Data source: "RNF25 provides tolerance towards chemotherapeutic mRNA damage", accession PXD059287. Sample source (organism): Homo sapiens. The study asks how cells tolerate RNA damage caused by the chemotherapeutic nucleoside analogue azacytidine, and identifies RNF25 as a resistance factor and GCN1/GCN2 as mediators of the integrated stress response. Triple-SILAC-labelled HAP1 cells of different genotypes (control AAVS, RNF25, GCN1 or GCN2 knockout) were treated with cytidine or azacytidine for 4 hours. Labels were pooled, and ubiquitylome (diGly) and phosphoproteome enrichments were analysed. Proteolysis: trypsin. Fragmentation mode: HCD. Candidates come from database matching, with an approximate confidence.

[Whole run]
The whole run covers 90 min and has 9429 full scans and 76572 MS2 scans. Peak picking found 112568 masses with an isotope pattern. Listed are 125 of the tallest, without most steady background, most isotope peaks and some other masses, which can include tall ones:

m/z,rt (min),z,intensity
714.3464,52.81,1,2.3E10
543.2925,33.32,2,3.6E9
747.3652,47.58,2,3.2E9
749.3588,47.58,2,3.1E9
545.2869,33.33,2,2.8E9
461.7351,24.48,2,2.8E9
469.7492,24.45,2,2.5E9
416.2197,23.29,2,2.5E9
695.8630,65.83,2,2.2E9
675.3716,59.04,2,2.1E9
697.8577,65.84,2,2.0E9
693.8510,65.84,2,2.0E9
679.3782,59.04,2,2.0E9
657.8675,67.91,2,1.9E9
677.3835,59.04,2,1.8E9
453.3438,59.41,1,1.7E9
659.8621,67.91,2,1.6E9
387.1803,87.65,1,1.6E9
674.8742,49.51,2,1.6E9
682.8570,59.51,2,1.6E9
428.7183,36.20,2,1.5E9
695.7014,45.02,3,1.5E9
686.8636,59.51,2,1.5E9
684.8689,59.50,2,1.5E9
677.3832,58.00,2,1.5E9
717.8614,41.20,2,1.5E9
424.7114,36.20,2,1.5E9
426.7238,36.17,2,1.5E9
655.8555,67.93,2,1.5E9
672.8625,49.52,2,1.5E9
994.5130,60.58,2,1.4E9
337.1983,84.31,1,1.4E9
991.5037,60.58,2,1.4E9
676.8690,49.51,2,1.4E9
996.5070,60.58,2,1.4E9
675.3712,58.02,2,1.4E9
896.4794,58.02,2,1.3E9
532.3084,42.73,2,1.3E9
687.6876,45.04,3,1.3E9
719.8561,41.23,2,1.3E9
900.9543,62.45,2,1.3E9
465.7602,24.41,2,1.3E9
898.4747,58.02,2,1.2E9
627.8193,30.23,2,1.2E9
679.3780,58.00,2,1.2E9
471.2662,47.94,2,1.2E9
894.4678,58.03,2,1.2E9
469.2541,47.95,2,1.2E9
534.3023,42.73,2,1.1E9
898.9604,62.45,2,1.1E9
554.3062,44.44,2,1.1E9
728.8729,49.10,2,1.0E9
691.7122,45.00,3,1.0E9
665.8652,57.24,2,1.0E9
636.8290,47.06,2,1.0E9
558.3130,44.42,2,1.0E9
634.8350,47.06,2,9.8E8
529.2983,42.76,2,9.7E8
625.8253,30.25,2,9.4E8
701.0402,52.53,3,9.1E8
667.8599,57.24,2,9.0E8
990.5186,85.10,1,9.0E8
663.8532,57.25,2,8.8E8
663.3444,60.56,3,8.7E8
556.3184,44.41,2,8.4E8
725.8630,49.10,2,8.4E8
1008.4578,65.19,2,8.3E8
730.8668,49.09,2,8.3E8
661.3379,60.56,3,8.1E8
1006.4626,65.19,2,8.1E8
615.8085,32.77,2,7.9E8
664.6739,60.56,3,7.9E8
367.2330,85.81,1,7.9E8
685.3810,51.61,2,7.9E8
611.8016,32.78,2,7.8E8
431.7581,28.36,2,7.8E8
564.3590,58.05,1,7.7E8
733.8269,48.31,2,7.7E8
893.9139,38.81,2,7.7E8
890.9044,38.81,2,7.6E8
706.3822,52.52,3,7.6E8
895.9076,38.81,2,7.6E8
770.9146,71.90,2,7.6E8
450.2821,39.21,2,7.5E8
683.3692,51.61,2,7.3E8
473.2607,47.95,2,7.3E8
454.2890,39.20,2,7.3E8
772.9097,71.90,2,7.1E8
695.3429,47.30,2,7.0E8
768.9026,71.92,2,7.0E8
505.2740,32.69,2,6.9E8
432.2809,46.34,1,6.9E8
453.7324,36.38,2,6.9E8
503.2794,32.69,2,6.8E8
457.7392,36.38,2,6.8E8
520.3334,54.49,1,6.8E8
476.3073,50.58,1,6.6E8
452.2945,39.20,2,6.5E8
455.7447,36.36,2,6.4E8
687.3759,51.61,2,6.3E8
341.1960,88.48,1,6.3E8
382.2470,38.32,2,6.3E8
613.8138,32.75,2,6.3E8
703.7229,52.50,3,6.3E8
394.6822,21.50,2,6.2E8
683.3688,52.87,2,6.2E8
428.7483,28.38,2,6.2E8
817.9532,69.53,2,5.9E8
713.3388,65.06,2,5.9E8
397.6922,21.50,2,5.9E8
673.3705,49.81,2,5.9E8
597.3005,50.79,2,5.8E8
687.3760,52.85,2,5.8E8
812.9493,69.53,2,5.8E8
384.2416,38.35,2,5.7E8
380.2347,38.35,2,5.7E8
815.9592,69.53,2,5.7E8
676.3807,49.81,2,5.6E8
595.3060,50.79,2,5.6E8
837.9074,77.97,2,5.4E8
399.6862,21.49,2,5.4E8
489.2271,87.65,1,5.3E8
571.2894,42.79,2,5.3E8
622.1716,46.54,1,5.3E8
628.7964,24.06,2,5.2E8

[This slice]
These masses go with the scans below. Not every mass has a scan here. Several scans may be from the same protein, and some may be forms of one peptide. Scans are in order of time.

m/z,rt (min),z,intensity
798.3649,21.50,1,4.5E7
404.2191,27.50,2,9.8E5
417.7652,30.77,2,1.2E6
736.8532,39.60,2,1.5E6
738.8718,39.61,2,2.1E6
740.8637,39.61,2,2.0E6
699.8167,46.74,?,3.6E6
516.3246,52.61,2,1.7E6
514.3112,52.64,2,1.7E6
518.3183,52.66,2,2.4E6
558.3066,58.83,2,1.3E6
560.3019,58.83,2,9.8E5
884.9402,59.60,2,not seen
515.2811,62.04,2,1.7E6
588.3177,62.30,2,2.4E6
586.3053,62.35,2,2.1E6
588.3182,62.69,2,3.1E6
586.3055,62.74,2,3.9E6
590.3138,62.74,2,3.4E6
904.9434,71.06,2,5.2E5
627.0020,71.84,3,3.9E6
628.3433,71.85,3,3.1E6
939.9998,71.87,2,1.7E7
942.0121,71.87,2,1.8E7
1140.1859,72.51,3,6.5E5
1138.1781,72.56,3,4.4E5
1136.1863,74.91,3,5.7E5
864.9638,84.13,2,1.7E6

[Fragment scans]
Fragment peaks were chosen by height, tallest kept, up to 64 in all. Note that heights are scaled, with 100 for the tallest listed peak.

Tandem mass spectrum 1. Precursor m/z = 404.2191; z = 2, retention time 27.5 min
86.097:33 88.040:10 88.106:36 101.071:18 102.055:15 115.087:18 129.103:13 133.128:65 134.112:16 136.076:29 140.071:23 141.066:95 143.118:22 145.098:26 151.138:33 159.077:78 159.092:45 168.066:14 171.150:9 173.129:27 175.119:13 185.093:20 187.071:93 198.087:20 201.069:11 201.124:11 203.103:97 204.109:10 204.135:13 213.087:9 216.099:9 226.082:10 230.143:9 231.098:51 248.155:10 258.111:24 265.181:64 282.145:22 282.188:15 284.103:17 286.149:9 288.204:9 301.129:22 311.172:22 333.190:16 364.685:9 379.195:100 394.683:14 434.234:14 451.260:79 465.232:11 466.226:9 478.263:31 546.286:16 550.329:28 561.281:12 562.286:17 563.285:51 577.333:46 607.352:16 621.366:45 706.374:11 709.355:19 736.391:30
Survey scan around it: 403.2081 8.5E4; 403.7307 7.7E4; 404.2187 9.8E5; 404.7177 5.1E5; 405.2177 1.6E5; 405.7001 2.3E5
Call: ADAVWNK[+4.0251]
Match probability: 99%
From: Leucine-rich PPR motif-containing protein, mitochondrial (LRPPRC, P42704)
Fragment assignments:
  187.071 b2
  451.260 y3
  159.077 a2
  133.128 y1-H2O
  265.181 y2
  159.092 imm W
  621.366 y5
  151.138 y1
  736.391 y6
  550.329 y4
  258.111 b3
  134.112 y1-NH3
  434.234 y3-NH3
  248.155 y2-NH3
  88.040 imm D

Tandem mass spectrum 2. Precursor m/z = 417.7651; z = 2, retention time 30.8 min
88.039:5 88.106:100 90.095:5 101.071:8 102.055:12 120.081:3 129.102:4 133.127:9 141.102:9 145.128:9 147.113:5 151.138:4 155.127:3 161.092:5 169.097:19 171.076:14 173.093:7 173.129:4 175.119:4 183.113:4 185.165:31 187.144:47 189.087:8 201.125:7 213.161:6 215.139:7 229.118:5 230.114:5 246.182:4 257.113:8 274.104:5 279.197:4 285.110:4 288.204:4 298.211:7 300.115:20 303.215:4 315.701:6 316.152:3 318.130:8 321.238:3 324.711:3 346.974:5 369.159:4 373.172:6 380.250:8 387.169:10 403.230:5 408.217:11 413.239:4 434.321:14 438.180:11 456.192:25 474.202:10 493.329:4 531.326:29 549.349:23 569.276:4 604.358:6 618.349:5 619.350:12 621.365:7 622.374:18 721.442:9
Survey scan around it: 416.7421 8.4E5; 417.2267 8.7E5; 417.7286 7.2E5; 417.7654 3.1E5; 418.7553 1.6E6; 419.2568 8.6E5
Call: LVELTQK[+4.0251]
Match probability: 90%
From: Leucine-rich PPR motif-containing protein, mitochondrial (LRPPRC, P42704) (or a close relative)
Fragment assignments:
  185.165 a2
  622.374 y5
  102.055 imm E
  721.442 y6
  133.127 y1-H2O
  380.250 y3
  101.071 imm Q
  213.161 b2
  604.358 y5-H2O
  279.197 y2
  151.138 y1
  493.329 y4

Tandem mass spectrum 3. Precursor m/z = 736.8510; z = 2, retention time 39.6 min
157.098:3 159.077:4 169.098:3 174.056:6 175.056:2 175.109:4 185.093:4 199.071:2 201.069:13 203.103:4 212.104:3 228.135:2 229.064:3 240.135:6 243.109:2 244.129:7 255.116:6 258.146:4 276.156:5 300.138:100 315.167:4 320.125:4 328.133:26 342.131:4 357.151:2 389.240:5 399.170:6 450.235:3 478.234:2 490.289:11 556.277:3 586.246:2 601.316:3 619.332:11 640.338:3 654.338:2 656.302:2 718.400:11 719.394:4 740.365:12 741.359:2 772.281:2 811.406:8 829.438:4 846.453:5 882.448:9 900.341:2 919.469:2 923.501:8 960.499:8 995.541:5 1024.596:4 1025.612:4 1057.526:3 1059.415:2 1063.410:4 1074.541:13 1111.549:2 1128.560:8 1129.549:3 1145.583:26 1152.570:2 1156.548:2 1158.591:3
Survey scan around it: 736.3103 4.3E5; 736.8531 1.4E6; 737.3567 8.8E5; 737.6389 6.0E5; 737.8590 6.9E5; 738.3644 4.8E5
Call: C[+125.0477]VANNQVETLEK
Match probability: 90%
From: Leucine-rich PPR motif-containing protein, mitochondrial (LRPPRC, P42704)
Fragment assignments:
  300.138 a2
  1145.583 y10
  328.133 b2
  201.069 a1
  1074.541 y9
  619.332 y5
  718.400 y6
  490.289 y4
  960.499 y8
  1128.560 y10-NH3
  399.170 b3
  846.453 y7
  389.240 y3
  276.156 y2
  258.146 y2-H2O
  829.438 y7-NH3
  1057.526 y9-NH3
  601.316 y5-H2O
  243.109 internal NQ
  228.135 internal QV
  357.151 internal NNQ

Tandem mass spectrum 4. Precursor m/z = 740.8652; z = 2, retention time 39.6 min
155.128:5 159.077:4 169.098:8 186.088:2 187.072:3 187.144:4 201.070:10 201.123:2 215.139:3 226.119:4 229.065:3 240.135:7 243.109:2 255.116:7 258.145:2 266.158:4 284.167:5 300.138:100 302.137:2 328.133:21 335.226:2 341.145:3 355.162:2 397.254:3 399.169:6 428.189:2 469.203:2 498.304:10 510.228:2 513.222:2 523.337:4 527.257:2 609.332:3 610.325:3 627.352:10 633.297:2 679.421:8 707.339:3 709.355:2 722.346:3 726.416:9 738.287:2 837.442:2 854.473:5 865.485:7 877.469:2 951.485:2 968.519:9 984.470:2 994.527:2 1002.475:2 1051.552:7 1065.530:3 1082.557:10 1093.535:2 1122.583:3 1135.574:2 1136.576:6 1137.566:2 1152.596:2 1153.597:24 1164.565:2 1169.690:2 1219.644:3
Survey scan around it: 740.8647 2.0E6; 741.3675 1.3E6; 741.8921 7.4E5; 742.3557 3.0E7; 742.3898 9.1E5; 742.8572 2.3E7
Relative to scan 3, the neutral mass is about 8.03 Da heavier. Recurring here: that scan's b2 and b3. Moved by the same mass: scan 3's y5 to 627.352, y6 to 726.416, y7 to 854.473, y8 to 968.519, y9 to 1082.557.
Call: C[+125.0477]VANNQVETLEK[+8.0142]
Match probability: 90%
From: Leucine-rich PPR motif-containing protein, mitochondrial (LRPPRC, P42704)
Fragment assignments:
  300.138 a2
  1153.597 y10
  328.133 b2
  1082.557 y9
  627.352 y5
  498.304 y4
  201.070 a1
  968.519 y8
  726.416 y6
  399.169 b3
  1136.576 y10-NH3
  155.128 y1
  854.473 y7
  284.167 y2
  187.144 internal TL-CO
  266.158 y2-H2O
  397.254 y3
  610.325 y5-NH3
  609.332 y5-H2O
  1065.530 y9-NH3
  215.139 internal TL
  513.222 b4
  428.189 internal ANNQ
  243.109 internal NQ
  1135.574 y10-H2O
  186.088 internal AN
  837.442 y7-NH3
  951.485 y8-NH3
  738.287 b6-NH3

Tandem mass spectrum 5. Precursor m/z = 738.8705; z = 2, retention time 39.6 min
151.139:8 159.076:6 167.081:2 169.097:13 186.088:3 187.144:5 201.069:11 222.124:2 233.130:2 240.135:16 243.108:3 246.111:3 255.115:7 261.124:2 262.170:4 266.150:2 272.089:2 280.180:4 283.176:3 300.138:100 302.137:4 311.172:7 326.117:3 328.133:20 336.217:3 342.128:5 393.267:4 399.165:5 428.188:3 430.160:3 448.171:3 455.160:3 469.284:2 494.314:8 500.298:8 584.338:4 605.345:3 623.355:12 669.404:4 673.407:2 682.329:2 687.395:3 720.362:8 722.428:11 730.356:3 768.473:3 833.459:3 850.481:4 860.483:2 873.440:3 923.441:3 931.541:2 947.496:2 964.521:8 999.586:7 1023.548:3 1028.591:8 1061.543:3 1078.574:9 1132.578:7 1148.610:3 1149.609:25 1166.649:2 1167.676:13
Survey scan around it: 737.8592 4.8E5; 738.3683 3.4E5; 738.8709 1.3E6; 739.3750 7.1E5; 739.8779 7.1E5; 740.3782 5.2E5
Against scan 3, the neutral mass is about 4.04 Da heavier. Recurring here: scan 3's b2 and b3. Moved by the same mass: that scan's y6 to 722.428, y7 to 850.481, y8 to 964.521, y9 to 1078.574, y10 to 1149.609.
Call: C[+125.0477]VANNQVETLEK[+4.0251]
Match probability: 90%
From: Leucine-rich PPR motif-containing protein, mitochondrial (LRPPRC, P42704)
Fragment assignments:
  300.138 a2
  1149.609 y10
  328.133 b2
  623.355 y5
  201.069 a1
  722.428 y6
  1078.574 y9
  964.521 y8
  494.314 y4
  151.139 y1
  1132.578 y10-NH3
  399.165 b3
  280.180 y2
  850.481 y7
  262.170 y2-H2O
  393.267 y3
  730.356 parent-NH3++
  833.459 y7-NH3
  428.188 internal ANNQ
  605.345 y5-H2O
  186.088 internal AN
  1061.543 y9-NH3
  243.108 internal NQ
  947.496 y8-NH3

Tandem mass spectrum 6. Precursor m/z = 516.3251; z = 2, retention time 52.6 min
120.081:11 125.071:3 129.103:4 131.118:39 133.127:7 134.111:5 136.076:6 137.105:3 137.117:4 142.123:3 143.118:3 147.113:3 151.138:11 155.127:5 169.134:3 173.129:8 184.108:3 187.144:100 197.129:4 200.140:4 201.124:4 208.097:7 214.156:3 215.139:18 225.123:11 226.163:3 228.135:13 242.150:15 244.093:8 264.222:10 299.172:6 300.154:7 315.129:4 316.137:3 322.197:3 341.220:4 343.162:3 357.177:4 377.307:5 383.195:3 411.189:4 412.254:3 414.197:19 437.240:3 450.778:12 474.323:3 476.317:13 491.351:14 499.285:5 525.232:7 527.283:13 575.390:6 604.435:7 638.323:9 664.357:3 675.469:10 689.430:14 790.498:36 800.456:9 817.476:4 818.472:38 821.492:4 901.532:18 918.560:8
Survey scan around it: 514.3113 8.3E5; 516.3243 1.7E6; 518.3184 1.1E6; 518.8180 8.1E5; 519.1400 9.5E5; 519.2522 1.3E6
Call: LQDAINILK[+4.0251]
Match probability: 99%
From: Leucine-rich PPR motif-containing protein, mitochondrial (LRPPRC, P42704)
Fragment assignments:
  790.498 y7
  414.197 internal DAIN
  901.532 y8-NH3
  242.150 b2
  491.351 y4
  450.778 y8-H2O++
  225.123 b2-NH3
  151.138 y1
  264.222 y2
  675.469 y6
  918.560 y8
  604.435 y5
  300.154 internal DAI
  133.127 y1-H2O
  299.172 internal AIN
  134.111 y1-NH3
  377.307 y3
  357.177 b3
  411.189 b4-NH3
  315.129 internal QDA
  341.220 internal INI
  474.323 y4-NH3
  214.156 a2
  412.254 internal AINI

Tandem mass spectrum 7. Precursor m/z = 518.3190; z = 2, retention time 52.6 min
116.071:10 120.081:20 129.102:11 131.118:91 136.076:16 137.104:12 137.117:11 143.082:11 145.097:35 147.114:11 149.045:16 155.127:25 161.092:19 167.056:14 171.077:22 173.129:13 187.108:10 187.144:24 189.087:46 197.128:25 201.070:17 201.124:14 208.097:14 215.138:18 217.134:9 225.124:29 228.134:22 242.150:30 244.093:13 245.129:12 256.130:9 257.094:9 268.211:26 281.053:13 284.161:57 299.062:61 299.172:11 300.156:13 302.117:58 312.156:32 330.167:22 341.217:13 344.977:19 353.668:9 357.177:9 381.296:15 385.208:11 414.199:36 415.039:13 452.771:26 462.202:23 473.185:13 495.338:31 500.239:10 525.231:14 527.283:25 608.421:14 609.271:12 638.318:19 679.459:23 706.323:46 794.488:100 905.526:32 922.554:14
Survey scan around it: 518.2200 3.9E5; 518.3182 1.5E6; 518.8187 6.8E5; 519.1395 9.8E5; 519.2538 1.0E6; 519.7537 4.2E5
Compared with scan 6, the neutral mass is about 3.99 Da heavier. Shared peaks include scan 6's b2 and b3. Shifted by that mass: that scan's y1 to 155.127, y2 to 268.211, y3 to 381.296, y4 to 495.338, y5 to 608.421.
Call: LQDAINILK[+8.0142]
Match probability: 99%
From: Leucine-rich PPR motif-containing protein, mitochondrial (LRPPRC, P42704)
Fragment assignments:
  794.488 y7
  414.199 internal DAIN
  905.526 y8-NH3
  495.338 y4
  242.150 b2
  225.124 b2-NH3
  268.211 y2
  452.771 y8-H2O++
  155.127 y1
  679.459 y6
  638.318 b6-NH3
  381.296 y3
  608.421 y5
  922.554 y8
  341.217 internal INI
  300.156 internal DAI
  137.117 y1-H2O
  299.172 internal AIN
  357.177 b3

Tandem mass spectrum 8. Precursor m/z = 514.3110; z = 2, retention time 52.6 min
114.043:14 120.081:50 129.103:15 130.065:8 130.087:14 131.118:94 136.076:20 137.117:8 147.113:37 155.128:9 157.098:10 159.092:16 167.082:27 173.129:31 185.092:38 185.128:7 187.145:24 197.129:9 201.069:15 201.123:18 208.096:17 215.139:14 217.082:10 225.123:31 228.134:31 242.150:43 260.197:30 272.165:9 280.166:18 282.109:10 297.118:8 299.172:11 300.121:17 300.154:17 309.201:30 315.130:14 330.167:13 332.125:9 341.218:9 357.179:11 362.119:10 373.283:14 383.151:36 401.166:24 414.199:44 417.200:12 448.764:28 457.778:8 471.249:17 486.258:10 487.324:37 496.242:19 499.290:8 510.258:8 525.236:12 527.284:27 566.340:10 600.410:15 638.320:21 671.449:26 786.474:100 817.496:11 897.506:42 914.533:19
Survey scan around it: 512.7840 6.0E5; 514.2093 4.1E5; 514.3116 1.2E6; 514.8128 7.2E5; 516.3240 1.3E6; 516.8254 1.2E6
Compared with scan 6, this peptide measures about 4.03 Da lighter. Recurring here: that scan's b2 and b3. Moved by the same mass: scan 6's y1 to 147.113, y2 to 260.197, y3 to 373.283, y4 to 487.324, y5 to 600.410.
Call: LQDAINILK
Match probability: 99%
From: Leucine-rich PPR motif-containing protein, mitochondrial (LRPPRC, P42704)
Fragment assignments:
  786.474 y7
  414.199 internal DAIN
  242.150 b2
  897.506 y8-NH3
  147.113 y1
  487.324 y4
  225.123 b2-NH3
  260.197 y2
  448.764 y8-H2O++
  671.449 y6
  638.320 b6-NH3
  914.533 y8
  300.154 internal DAI
  129.103 y1-H2O
  600.410 y5
  130.087 y1-NH3
  373.283 y3
  315.130 internal QDA
  299.172 internal AIN
  357.179 b3
  341.218 internal INI

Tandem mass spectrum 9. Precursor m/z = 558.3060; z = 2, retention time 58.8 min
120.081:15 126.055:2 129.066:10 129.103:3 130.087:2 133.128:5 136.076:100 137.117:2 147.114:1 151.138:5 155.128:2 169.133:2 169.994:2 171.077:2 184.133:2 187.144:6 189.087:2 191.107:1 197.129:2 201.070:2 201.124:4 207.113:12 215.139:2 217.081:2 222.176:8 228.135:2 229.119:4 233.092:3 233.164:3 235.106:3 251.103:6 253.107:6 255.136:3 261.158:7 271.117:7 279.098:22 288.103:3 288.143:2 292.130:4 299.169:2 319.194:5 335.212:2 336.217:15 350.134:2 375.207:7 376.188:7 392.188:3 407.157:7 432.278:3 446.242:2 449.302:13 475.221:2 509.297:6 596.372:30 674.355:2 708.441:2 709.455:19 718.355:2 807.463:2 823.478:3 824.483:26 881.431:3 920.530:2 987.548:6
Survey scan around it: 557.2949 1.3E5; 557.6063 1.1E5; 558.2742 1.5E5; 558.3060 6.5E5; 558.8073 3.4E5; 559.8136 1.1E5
Call: GAYDIFLNAK[+4.0251]
Match probability: 99%
From: Leucine-rich PPR motif-containing protein, mitochondrial (LRPPRC, P42704)
Fragment assignments:
  136.076 imm Y
  596.372 y5
  824.483 y7
  279.098 internal YD
  709.455 y6
  336.217 y3
  120.081 imm F
  449.302 y4
  207.113 internal AY-CO
  129.066 b2
  222.176 y2
  407.157 b4
  376.188 internal DIF
  251.103 internal YD-CO
  987.548 y8
  319.194 y3-NH3
  133.128 y1-H2O
  151.138 y1
  229.119 internal DI
  292.130 b3
  201.124 internal DI-CO
  432.278 y4-NH3
  235.106 internal AY
  228.135 internal LN
  350.134 internal AYD
  807.463 y7-NH3
  446.242 internal FLNA

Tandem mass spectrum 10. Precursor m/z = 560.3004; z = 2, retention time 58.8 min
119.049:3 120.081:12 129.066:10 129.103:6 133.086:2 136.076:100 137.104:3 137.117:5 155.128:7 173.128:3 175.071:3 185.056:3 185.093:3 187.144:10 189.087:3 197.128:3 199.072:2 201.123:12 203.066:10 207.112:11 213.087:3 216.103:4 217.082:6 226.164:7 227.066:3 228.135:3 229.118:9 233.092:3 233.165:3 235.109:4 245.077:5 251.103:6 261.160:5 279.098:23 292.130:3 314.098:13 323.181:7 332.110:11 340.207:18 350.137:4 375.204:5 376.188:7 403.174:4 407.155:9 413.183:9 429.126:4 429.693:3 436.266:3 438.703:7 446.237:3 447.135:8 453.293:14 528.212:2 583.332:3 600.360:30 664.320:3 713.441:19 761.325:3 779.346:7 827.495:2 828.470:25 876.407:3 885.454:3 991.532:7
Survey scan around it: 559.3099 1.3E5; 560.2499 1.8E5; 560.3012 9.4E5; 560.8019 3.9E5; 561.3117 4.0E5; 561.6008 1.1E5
Relative to scan 9, the neutral mass is about 3.99 Da heavier. Recurring here: scan 9's b2, b3 and b4. Moved by the same mass: that scan's y1 to 155.128, y2 to 226.164, y3 to 340.207, y4 to 453.293, y5 to 600.360.
Call: GAYDIFLNAK[+8.0142]
Match probability: 99%
From: Leucine-rich PPR motif-containing protein, mitochondrial (LRPPRC, P42704)
Fragment assignments:
  136.076 imm Y
  600.360 y5
  828.470 y7
  279.098 internal YD
  713.441 y6
  340.207 y3
  453.293 y4
  120.081 imm F
  201.123 internal DI-CO
  207.112 internal AY-CO
  129.066 b2
  229.118 internal DI
  407.155 b4
  226.164 y2
  323.181 y3-NH3
  376.188 internal DIF
  155.128 y1
  991.532 y8
  251.103 internal YD-CO
  261.160 internal IF
  137.117 y1-H2O
  375.204 internal FLN
  350.137 internal AYD
  235.109 internal AY
  233.165 internal IF-CO
  583.332 y5-NH3
  292.130 b3
  228.135 internal LN
  436.266 y4-NH3
  446.237 internal FLNA

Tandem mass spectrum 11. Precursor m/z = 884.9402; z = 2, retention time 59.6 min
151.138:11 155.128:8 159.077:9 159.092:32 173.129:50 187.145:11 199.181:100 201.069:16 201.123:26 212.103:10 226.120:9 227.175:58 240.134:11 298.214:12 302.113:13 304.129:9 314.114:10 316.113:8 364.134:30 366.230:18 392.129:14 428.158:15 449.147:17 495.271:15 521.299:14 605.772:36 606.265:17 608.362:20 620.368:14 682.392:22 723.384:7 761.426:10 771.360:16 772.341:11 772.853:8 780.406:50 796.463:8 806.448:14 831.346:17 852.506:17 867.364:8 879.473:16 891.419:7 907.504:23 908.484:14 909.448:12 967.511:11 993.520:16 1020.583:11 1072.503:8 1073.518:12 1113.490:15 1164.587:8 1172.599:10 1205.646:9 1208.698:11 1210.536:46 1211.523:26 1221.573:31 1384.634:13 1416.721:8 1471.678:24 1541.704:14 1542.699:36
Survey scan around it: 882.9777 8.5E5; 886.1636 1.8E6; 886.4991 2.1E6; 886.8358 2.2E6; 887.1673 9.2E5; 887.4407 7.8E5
Call: LIASYC[+125.0477]NVGDIEGASK[+4.0251]
Match probability: 90%
From: Leucine-rich PPR motif-containing protein, mitochondrial (LRPPRC, P42704)
Fragment assignments:
  199.181 a2
  227.175 b2
  780.406 y8
  1542.699 y14
  1221.573 y11
  1471.678 y13
  608.362 y6
  366.230 y4
  993.520 y10
  879.473 y9
  495.271 y5
  1384.634 y12
  298.214 b3
  151.138 y1
  723.384 y7

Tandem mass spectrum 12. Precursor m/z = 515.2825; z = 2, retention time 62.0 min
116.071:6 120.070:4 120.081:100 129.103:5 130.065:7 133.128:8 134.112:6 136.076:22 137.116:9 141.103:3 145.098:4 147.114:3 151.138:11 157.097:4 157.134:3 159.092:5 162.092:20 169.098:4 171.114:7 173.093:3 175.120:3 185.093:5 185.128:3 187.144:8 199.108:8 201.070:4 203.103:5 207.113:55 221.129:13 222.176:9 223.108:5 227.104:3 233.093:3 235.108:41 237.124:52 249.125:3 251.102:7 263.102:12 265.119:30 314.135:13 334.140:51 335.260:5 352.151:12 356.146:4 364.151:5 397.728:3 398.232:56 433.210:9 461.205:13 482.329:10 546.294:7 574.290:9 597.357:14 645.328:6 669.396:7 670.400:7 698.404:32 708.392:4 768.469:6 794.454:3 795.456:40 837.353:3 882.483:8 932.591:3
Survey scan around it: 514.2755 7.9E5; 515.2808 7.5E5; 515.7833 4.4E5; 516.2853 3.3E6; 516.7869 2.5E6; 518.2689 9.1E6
Call: FSPTDFLAK[+4.0251]
Match probability: 99%
From: Leucine-rich PPR motif-containing protein, mitochondrial (LRPPRC, P42704)
Fragment assignments:
  120.081 imm F
  398.232 y7++
  207.113 a2
  235.108 b2
  795.456 y7
  698.404 y6
  597.357 y5
  314.135 internal PTD
  461.205 internal PTDF
  263.102 internal DF
  151.138 y1
  482.329 y4
  222.176 y2
  574.290 internal PTDFL
  433.210 b4
  199.108 internal PT
  133.128 y1-H2O
  882.483 y8
  171.114 internal PT-CO
  645.328 internal PTDFLA
  134.112 y1-NH3
  185.093 internal SP
  335.260 y3
  364.151 internal TDF
  157.097 internal SP-CO
  185.128 internal LA
  157.134 internal LA-CO

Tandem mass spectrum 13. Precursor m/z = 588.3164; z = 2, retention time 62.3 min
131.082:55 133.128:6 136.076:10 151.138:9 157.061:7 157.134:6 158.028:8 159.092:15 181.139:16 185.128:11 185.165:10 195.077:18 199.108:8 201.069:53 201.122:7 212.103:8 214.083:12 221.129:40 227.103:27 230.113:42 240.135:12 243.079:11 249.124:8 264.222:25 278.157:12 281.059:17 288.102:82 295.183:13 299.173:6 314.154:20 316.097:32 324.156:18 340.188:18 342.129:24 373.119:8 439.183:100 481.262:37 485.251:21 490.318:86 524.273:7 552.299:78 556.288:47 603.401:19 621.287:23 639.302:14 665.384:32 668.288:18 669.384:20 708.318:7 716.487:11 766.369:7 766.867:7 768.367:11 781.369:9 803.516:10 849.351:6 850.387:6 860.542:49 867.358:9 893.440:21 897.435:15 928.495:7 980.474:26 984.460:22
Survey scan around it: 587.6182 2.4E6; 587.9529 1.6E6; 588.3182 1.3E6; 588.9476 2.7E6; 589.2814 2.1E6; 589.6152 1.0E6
Call: SC[+125.0477]GSLLPELK[+4.0251]
Match probability: 90%
From: Leucine-rich PPR motif-containing protein, mitochondrial (LRPPRC, P42704)
Fragment assignments:
  490.318 y4
  288.102 a2
  860.542 y8
  316.097 b2
  264.222 y2
  603.401 y5
  340.188 internal LPE
  716.487 y6
  803.516 y7
  151.138 y1
  373.119 b3
  133.128 y1-H2O

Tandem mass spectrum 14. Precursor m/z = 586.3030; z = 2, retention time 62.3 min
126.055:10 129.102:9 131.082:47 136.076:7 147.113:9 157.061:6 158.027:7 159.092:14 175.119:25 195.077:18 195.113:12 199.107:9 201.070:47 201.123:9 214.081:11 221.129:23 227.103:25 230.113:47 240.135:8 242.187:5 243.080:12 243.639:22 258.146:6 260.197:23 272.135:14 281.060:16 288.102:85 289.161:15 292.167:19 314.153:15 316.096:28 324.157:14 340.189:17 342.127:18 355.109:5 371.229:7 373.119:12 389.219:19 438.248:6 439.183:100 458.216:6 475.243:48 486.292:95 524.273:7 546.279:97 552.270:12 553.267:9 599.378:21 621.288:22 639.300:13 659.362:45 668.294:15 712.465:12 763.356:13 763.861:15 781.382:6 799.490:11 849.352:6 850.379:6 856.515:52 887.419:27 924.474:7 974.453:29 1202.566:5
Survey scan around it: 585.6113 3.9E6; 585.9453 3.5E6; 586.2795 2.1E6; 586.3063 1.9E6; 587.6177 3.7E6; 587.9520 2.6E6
Compared with scan 13, the neutral mass is about 4.03 Da lighter. The peaks in common include scan 13's b2 and b3. Shifted by that mass: that scan's y1 to 147.113, y2 to 260.197, y4 to 486.292, y5 to 599.378, y6 to 712.465.
Call: SC[+125.0477]GSLLPELK
Match probability: 90%
From: Leucine-rich PPR motif-containing protein, mitochondrial (LRPPRC, P42704)
Fragment assignments:
  486.292 y4
  288.102 a2
  856.515 y8
  316.096 b2
  260.197 y2
  599.378 y5
  340.189 internal LPE
  712.465 y6
  373.119 b3
  799.490 y7
  129.102 y1-H2O
  147.113 y1
  240.135 internal GSL-H2O
  371.229 y3-H2O
  258.146 internal GSL
  242.187 y2-H2O
  355.109 b3-H2O

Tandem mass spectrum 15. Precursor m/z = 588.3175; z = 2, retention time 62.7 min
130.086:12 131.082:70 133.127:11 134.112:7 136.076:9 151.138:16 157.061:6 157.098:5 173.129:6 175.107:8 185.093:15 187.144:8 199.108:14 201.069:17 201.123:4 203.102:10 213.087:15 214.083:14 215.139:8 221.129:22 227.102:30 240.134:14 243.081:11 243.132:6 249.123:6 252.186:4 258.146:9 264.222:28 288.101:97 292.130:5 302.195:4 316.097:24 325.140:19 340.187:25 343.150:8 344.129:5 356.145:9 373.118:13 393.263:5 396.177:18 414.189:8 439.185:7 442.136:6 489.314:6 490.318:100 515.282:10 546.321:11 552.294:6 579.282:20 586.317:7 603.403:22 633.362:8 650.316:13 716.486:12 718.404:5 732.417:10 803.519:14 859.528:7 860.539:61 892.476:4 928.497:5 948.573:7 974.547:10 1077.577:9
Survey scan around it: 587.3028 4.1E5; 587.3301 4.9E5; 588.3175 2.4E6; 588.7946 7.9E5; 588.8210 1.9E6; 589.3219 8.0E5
The same precursor as scan 13 and at about the same time. Recurring here: that scan's b3, y1, y2, y4, y5, y6, y7 and y8.
Call: SC[+125.0477]GSLLPELK[+4.0251]
Match probability: 90%
From: Leucine-rich PPR motif-containing protein, mitochondrial (LRPPRC, P42704)
Fragment assignments:
  490.318 y4
  288.101 a2
  860.539 y8
  227.102 internal PE
  264.222 y2
  340.187 internal LPE
  316.097 b2
  603.403 y5
  151.138 y1
  240.134 internal GSL-H2O
  199.108 internal PE-CO
  803.519 y7
  373.118 b3
  716.486 y6
  133.127 y1-H2O
  258.146 internal GSL
  215.139 internal EL-CO
  134.112 y1-NH3
  243.132 internal EL
  442.136 b4-H2O
  173.129 internal SL-CO
  393.263 y3
  201.123 internal SL

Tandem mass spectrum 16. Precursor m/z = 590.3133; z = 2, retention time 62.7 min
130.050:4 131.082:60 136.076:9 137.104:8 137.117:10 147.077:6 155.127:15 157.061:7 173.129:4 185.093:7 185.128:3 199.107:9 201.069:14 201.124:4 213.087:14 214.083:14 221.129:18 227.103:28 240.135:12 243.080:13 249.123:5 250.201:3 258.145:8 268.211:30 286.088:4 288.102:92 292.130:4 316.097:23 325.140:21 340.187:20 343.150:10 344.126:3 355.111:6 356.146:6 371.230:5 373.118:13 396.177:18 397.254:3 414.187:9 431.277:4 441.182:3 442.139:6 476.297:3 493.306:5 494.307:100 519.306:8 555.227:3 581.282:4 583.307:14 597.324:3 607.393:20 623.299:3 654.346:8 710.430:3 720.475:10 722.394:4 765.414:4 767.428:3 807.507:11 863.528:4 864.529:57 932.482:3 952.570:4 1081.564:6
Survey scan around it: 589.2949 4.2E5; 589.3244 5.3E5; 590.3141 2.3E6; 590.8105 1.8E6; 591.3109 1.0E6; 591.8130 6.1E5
Compared with scan 14, the neutral mass is about 8.02 Da heavier. The peaks in common include scan 14's b2 and b3. Shifted by that mass: scan 14's y1 to 155.127, y2 to 268.211, y4 to 494.307, y5 to 607.393, y6 to 720.475.
Call: SC[+125.0477]GSLLPELK[+8.0142]
Match probability: 90%
From: Leucine-rich PPR motif-containing protein, mitochondrial (LRPPRC, P42704)
Fragment assignments:
  494.307 y4
  288.102 a2
  864.529 y8
  268.211 y2
  227.103 internal PE
  316.097 b2
  340.187 internal LPE
  607.393 y5
  155.127 y1
  373.118 b3
  240.135 internal GSL-H2O
  807.507 y7
  137.117 y1-H2O
  720.475 y6
  199.107 internal PE-CO
  258.145 internal GSL
  442.139 b4-H2O
  355.111 b3-H2O
  371.230 internal GSLL
  286.088 internal C[+125.0477]G
  173.129 internal SL-CO
  201.124 internal SL
  397.254 y3
  250.201 y2-H2O
  476.297 y4-H2O
  555.227 b5-H2O

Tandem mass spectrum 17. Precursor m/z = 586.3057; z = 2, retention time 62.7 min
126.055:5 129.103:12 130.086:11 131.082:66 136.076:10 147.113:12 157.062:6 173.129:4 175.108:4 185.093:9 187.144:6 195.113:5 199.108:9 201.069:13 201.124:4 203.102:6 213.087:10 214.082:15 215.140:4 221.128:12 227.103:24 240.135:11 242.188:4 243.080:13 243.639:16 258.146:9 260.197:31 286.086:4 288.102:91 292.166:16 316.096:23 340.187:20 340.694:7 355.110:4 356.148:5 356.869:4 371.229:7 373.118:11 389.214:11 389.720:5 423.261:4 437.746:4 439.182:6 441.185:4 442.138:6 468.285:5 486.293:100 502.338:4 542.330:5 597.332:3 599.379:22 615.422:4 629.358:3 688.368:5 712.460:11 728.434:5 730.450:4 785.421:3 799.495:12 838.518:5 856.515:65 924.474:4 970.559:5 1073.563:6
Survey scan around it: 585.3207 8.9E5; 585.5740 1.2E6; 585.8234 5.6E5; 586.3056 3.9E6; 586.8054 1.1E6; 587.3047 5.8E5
The same precursor as scan 14 and at about the same time. Shared peaks include that scan's b3, y1, y2, y4, y5, y6, y7 and y8.
Call: SC[+125.0477]GSLLPELK
Match probability: 90%
From: Leucine-rich PPR motif-containing protein, mitochondrial (LRPPRC, P42704)
Fragment assignments:
  486.293 y4
  288.102 a2
  856.515 y8
  260.197 y2
  227.103 internal PE
  316.096 b2
  599.379 y5
  340.187 internal LPE
  147.113 y1
  129.103 y1-H2O
  799.495 y7
  130.086 y1-NH3
  373.118 b3
  240.135 internal GSL-H2O
  712.460 y6
  199.108 internal PE-CO
  258.146 internal GSL
  371.229 y3-H2O
  442.138 b4-H2O
  468.285 y4-H2O
  286.086 internal C[+125.0477]G
  242.188 y2-H2O
  201.124 internal SL
  355.110 b3-H2O
  173.129 internal SL-CO

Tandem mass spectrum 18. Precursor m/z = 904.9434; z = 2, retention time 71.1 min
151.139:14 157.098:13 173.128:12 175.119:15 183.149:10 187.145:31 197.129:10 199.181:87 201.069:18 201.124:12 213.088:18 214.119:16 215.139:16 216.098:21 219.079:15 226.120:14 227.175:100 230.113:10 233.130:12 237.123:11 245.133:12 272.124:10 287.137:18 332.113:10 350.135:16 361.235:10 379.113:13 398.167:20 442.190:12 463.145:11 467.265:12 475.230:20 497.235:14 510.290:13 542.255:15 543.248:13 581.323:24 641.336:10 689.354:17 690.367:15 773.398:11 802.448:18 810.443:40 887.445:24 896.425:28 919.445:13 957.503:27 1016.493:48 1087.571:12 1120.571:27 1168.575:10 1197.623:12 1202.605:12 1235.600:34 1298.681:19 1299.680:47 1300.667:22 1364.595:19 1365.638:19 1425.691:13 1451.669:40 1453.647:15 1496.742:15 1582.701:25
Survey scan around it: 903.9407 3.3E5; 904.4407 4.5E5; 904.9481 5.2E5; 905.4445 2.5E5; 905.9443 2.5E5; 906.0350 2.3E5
Call: LLMSEDYFTQAMEVK[+4.0251]
Match probability: 99%
From: Leucine-rich PPR motif-containing protein, mitochondrial (LRPPRC, P42704)
Fragment assignments:
  227.175 b2
  199.181 a2
  810.443 y7
  1451.669 y12
  1235.600 y10
  896.425 parent-NH3++
  1120.571 y9
  957.503 y8
  1582.701 y13
  581.323 y5
  151.139 y1
  510.290 y4
  361.235 y3-H2O

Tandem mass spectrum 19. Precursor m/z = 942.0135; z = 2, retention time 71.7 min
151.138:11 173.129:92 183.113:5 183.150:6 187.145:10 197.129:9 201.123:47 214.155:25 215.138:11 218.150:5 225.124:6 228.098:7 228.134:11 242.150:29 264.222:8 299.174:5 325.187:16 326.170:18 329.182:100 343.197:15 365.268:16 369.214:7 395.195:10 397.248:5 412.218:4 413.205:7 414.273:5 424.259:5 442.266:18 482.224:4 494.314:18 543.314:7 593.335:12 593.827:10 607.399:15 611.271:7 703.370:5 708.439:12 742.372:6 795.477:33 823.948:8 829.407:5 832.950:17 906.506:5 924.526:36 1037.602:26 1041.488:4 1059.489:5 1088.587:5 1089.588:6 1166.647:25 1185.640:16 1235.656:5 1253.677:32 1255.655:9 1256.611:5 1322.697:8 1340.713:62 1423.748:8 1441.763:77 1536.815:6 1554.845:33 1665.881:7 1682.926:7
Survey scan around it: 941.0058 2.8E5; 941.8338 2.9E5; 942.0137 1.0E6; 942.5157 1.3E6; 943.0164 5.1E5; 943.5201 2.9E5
Call: TVQLTSSELESTLETLK[+4.0251]
Match probability: 99%
From: Leucine-rich PPR motif-containing protein, mitochondrial (LRPPRC, P42704)
Fragment assignments:
  329.182 b3
  173.129 a2
  1441.763 y13
  1340.713 y12
  201.123 b2
  924.526 y8
  795.477 y7
  1554.845 y14
  1253.677 y11
  242.150 internal QL
  1037.602 y9
  1166.647 y10
  214.155 internal QL-CO
  494.314 y4
  442.266 b4
  832.950 y15-H2O++
  325.187 internal QLT-H2O
  365.268 y3
  607.399 y5
  343.197 internal QLT
  708.439 y6
  215.138 internal LT
  228.134 internal VQ
  151.138 y1
  187.145 internal LT-CO
  197.129 internal LT-H2O
  1423.748 y13-H2O
  264.222 y2
  1322.697 y12-H2O
  1665.881 y15-NH3
  543.314 b5
  1536.815 y14-H2O
  1235.656 y11-H2O
  414.273 a4
  424.259 b4-H2O
  183.113 b2-H2O
  906.506 y8-H2O

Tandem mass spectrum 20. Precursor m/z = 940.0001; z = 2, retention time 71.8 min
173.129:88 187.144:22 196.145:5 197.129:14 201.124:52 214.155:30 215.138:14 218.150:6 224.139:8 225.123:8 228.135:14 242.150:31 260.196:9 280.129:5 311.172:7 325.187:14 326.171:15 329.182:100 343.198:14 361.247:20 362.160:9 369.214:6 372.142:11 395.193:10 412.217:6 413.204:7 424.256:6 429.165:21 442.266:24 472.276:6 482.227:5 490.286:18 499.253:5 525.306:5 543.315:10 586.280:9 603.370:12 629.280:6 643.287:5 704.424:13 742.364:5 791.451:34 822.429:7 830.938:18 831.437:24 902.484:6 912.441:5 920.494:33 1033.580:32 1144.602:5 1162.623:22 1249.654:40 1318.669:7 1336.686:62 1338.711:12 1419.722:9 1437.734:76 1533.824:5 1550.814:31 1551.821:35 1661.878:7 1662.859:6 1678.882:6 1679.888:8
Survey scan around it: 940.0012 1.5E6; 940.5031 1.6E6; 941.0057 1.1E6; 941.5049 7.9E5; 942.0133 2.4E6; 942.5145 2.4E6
Against scan 19, this peptide measures about 4.03 Da lighter. Recurring here: scan 19's b2, b3, b4 and b5. Shifted by that mass: scan 19's y2 to 260.196, y3 to 361.247, y4 to 490.286, y5 to 603.370, y6 to 704.424.
Call: TVQLTSSELESTLETLK
Match probability: 99%
From: Leucine-rich PPR motif-containing protein, mitochondrial (LRPPRC, P42704)
Fragment assignments:
  329.182 b3
  173.129 a2
  1437.734 y13
  1336.686 y12
  201.124 b2
  1249.654 y11
  1551.821 y14 isotope
  791.451 y7
  920.494 y8
  1033.580 y9
  1550.814 y14
  242.150 internal QL
  214.155 internal QL-CO
  442.266 b4
  831.437 y15-H2O++ isotope
  187.144 internal LT-CO
  1162.623 y10
  361.247 y3
  830.938 y15-H2O++
  490.286 y4
  197.129 internal LT-H2O
  325.187 internal QLT-H2O
  228.135 internal VQ
  215.138 internal LT
  343.198 internal QLT
  704.424 y6
  603.370 y5
  543.315 b5
  1419.722 y13-H2O
  260.196 y2
  1679.888 y15 isotope
  311.172 b3-H2O
  1318.669 y12-H2O
  1678.882 y15
  472.276 y4-H2O
  902.484 y8-H2O
  424.256 b4-H2O
  525.306 b5-H2O
  1144.602 y10-H2O

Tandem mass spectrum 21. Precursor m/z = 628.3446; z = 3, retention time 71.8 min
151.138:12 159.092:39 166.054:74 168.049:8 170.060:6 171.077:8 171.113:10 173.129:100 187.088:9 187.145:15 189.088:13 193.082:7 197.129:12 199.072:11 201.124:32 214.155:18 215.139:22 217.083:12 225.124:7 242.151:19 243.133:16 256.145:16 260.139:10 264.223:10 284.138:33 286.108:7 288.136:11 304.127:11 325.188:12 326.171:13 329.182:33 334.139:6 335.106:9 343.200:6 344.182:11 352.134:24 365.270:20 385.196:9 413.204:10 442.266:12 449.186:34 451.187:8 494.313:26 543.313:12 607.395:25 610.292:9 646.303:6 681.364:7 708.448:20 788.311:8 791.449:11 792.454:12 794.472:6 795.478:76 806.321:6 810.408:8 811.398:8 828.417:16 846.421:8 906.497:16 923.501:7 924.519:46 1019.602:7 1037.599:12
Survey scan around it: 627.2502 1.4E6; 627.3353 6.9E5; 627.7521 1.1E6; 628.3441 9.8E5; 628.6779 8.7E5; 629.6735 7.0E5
The same neutral mass as scan 19, at another charge and at about the same time. Shared peaks include that scan's y2, y3, y4, y5, y6, y7, y8 and y9.
Call: TVQLTSSELESTLETLK[+4.0251]
Match probability: 99%
From: Leucine-rich PPR motif-containing protein, mitochondrial (LRPPRC, P42704)
Fragment assignments:
  173.129 a2
  795.478 y7
  924.519 y8
  329.182 b3
  201.124 b2
  494.313 y4
  607.395 y5
  215.139 internal LT
  365.270 y3
  708.448 y6
  242.151 internal QL
  214.155 internal QL-CO
  828.417 b8-H2O
  243.133 internal EL
  187.145 internal LT-CO
  326.171 internal TLE-H2O
  189.088 internal TS
  197.129 internal LT-H2O
  442.266 b4
  1037.599 y9
  217.083 internal SE
  543.313 b5
  151.138 y1
  325.188 internal QLT-H2O
  344.182 internal TLE
  199.072 internal SE-H2O
  264.223 y2
  171.077 internal TS-H2O
  846.421 b8
  1019.602 y9-H2O
  225.124 internal EL-H2O
  343.200 internal QLT

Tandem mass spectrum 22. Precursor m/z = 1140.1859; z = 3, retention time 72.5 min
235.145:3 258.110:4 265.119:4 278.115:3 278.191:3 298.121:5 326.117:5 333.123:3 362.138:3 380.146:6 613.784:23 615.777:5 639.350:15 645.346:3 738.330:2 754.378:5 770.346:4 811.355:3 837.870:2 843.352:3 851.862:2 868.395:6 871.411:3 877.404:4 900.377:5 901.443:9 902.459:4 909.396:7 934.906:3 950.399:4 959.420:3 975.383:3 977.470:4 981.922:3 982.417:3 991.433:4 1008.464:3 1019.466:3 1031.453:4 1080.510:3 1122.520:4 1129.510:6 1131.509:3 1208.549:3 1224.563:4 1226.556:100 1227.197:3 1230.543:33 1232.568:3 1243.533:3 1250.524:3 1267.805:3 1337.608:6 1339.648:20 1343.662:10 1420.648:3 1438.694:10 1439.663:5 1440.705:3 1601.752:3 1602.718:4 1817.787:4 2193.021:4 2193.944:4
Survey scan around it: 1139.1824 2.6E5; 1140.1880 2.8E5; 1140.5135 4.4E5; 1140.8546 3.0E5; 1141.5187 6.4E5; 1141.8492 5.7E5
Call: GM[+15.9949]QELGVHPDQETYTDYVIPC[+125.0477]FDSVNSAR[+6.0201]
Match probability: 90%
From: Leucine-rich PPR motif-containing protein, mitochondrial (LRPPRC, P42704)
Fragment assignments:
  1226.556 y10
  613.784 y10++
  1339.648 y11
  639.350 y6
  1438.694 y12
  901.443 y8
  909.396 b16++
  1129.510 y9
  380.146 internal YTD
  868.395 b8
  326.117 internal PC[+125.0477]
  754.378 y7
  900.377 b16-H2O++
  298.121 internal PC[+125.0477]-CO
  2193.021 b19
  2193.944 y18-NH3
  1031.453 b18-H2O++
  265.119 internal TY
  1817.787 b16
  258.110 internal QE
  982.417 b17-NH3++
  843.352 b15-NH3++
  1208.549 b11
  1601.752 y13
  362.138 internal YTD-H2O
  981.922 b17-H2O++
  333.123 b3
  1250.524 b21-H2O++
  851.862 b15++

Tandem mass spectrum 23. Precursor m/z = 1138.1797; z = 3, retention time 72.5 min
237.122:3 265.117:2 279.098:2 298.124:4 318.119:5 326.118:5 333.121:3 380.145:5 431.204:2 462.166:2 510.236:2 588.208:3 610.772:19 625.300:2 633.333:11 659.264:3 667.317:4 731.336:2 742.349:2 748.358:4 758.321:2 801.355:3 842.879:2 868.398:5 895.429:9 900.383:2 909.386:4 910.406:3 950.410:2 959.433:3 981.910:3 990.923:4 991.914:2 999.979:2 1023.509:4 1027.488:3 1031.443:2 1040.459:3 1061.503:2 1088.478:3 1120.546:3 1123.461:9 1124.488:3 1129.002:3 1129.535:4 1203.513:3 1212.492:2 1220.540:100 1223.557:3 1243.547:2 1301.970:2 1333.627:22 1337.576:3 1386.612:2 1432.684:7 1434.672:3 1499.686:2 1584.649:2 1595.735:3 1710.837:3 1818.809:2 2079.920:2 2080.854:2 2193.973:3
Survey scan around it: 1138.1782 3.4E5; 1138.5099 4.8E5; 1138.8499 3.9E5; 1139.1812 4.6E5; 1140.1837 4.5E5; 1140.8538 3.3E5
Against scan 22, this peptide measures about 6.02 Da lighter. The peaks in common include that scan's b3, b8 and b16++. Moved by the same mass, divided by the ion's charge: that scan's y6 to 633.333, y7 to 748.358, y8 to 895.429, y10 to 1220.540, y10++ to 610.772.
Call: GM[+15.9949]QELGVHPDQETYTDYVIPC[+125.0477]FDSVNSAR
Match probability: 90%
From: Leucine-rich PPR motif-containing protein, mitochondrial (LRPPRC, P42704)
Fragment assignments:
  1220.540 y10
  1333.627 y11
  610.772 y10++
  633.333 y6
  895.429 y8
  1432.684 y12
  326.118 internal PC[+125.0477]
  868.398 b8
  380.145 internal YTD
  909.386 b16++
  748.358 y7
  298.124 internal PC[+125.0477]-CO
  990.923 b17++
  667.317 y11++
  801.355 b14++
  1337.576 b12
  1088.478 b19-NH3++
  1203.513 y10-NH3
  237.122 internal TY-CO
  1040.459 b18++
  333.121 b3
  981.910 b17-H2O++
  1595.735 y13
  2079.920 b18
  731.336 b7
  265.117 internal TY
  1584.649 b14-NH3
  279.098 internal DY
  900.383 b16-H2O++
  462.166 b4
  842.879 b15-H2O++
  1031.443 b18-H2O++

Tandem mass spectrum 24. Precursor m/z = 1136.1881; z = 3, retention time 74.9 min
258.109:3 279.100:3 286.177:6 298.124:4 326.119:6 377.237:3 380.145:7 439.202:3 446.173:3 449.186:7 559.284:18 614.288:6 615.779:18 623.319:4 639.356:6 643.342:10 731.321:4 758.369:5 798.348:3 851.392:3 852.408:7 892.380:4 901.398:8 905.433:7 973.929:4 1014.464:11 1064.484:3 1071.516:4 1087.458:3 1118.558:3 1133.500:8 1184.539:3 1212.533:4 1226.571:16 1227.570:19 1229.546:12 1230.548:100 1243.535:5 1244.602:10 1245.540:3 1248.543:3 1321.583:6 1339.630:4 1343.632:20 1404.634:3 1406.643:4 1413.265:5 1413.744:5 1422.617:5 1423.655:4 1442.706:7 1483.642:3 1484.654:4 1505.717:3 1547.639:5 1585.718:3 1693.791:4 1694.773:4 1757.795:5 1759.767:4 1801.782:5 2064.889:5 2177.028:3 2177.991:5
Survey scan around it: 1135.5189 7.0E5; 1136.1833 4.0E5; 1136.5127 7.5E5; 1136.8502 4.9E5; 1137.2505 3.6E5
Call: GMQELGVHPDQETYTDYVIPC[+125.0477]FDSVNSAR[+10.0083]
Match probability: 90%
From: Leucine-rich PPR motif-containing protein, mitochondrial (LRPPRC, P42704)
Fragment assignments:
  1230.548 y10
  1343.632 y11
  615.779 y10++
  1229.546 y20++
  643.342 y6
  901.398 b16++
  1133.500 y9
  905.433 y8
  852.408 b8
  380.145 internal YTD
  1442.706 y12
  326.119 internal PC[+125.0477]
  1321.583 b12
  758.369 y7
  1801.782 b16
  973.929 b17-H2O++
  298.124 internal PC[+125.0477]-CO
  1212.533 y10-H2O
  892.380 b16-H2O++
  1585.718 b14
  1064.484 b10
  439.202 internal IPC[+125.0477]
  446.173 b4
  279.100 internal DY
  258.109 internal QE
  1404.634 b13-H2O

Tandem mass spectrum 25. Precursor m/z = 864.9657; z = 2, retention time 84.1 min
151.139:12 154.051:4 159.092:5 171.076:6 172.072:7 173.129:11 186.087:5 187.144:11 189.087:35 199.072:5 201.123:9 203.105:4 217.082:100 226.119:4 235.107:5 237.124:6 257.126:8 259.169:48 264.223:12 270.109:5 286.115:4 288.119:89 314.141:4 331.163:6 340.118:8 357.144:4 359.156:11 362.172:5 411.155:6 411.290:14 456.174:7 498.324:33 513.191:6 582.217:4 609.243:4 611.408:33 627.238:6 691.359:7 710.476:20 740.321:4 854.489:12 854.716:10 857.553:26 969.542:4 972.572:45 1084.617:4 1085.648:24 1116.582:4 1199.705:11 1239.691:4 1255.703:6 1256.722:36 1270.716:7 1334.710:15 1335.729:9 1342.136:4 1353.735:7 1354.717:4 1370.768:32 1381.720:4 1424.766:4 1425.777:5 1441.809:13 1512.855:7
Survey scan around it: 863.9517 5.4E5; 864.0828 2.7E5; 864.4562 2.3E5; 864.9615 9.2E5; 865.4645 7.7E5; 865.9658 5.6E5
Call: SEAANGNLDFVLSFLK[+4.0251]
Match probability: 99%
From: Leucine-rich PPR motif-containing protein, mitochondrial (LRPPRC, P42704)
Fragment assignments:
  217.082 b2
  288.119 b3
  972.572 y8
  1256.722 y11
  189.087 a2
  498.324 y4
  611.408 y5
  1370.768 y12
  857.553 y7
  1085.648 y9
  710.476 y6
  411.290 y3
  1441.809 y13
  151.139 y1
  264.223 y2
  173.129 internal LS-CO
  359.156 b4
  1199.705 y10
  201.123 internal LS
  257.126 internal AAN
  1353.735 y12-NH3
  1512.855 y14
  172.072 internal NG
  456.174 b5-NH3
  627.238 b7-NH3
  513.191 b6-NH3
  331.163 a4
  1425.777 y13-NH3 isotope
  362.172 internal DFV
  270.109 b3-H2O
  186.087 internal AN
  199.072 b2-H2O
  235.107 internal SF
  286.115 internal NGN
  1239.691 y11-NH3
  1424.766 y13-NH3
  740.321 b8-NH3

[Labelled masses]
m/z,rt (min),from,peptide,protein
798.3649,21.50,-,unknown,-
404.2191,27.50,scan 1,ADAVWNK[+4.0251],LRPPRC
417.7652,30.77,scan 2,LVELTQK[+4.0251],LRPPRC (or a close relative)
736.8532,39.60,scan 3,C[+125.0477]VANNQVETLEK,LRPPRC
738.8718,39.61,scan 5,C[+125.0477]VANNQVETLEK[+4.0251],LRPPRC
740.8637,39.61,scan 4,C[+125.0477]VANNQVETLEK[+8.0142],LRPPRC
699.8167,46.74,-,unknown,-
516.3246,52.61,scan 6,LQDAINILK[+4.0251],LRPPRC
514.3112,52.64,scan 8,LQDAINILK,LRPPRC
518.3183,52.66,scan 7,LQDAINILK[+8.0142],LRPPRC
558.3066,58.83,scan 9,GAYDIFLNAK[+4.0251],LRPPRC
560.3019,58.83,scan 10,GAYDIFLNAK[+8.0142],LRPPRC
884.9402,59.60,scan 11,LIASYC[+125.0477]NVGDIEGASK[+4.0251],LRPPRC
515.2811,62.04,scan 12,FSPTDFLAK[+4.0251],LRPPRC
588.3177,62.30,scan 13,SC[+125.0477]GSLLPELK[+4.0251],LRPPRC
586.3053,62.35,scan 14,SC[+125.0477]GSLLPELK,LRPPRC
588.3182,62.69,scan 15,SC[+125.0477]GSLLPELK[+4.0251],LRPPRC
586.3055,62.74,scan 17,SC[+125.0477]GSLLPELK,LRPPRC
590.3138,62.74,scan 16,SC[+125.0477]GSLLPELK[+8.0142],LRPPRC
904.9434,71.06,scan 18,LLMSEDYFTQAMEVK[+4.0251],LRPPRC
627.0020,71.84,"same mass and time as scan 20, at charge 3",TVQLTSSELESTLETLK,LRPPRC
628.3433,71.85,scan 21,TVQLTSSELESTLETLK[+4.0251],LRPPRC
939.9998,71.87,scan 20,TVQLTSSELESTLETLK,LRPPRC
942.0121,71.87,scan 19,TVQLTSSELESTLETLK[+4.0251],LRPPRC
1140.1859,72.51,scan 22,GM[+15.9949]QELGVHPDQETYTDYVIPC[+125.0477]FDSVNSAR[+6.0201],LRPPRC
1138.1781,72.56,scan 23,GM[+15.9949]QELGVHPDQETYTDYVIPC[+125.0477]FDSVNSAR,LRPPRC
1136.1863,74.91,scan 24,GMQELGVHPDQETYTDYVIPC[+125.0477]FDSVNSAR[+10.0083],LRPPRC
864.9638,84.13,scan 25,SEAANGNLDFVLSFLK[+4.0251],LRPPRC

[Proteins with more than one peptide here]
- Scans 1, 2, 3, 4, 5, 6, 7, 8, 9, 10, 11, 12, 13, 14, 15, 16, 17, 18, 19, 20, 21, 22, 23, 24 and 25: 12 peptides of Leucine-rich PPR motif-containing protein, mitochondrial (LRPPRC, P42704). These scans cover residues 129-138, 179-187, 203-218, 464-492, 514-529, 656-672, 764-772, 930-948, 974-980, 1050-1059 and 1076-1090 of its 1394 residues. 1 of the peptides could also come from a close relative.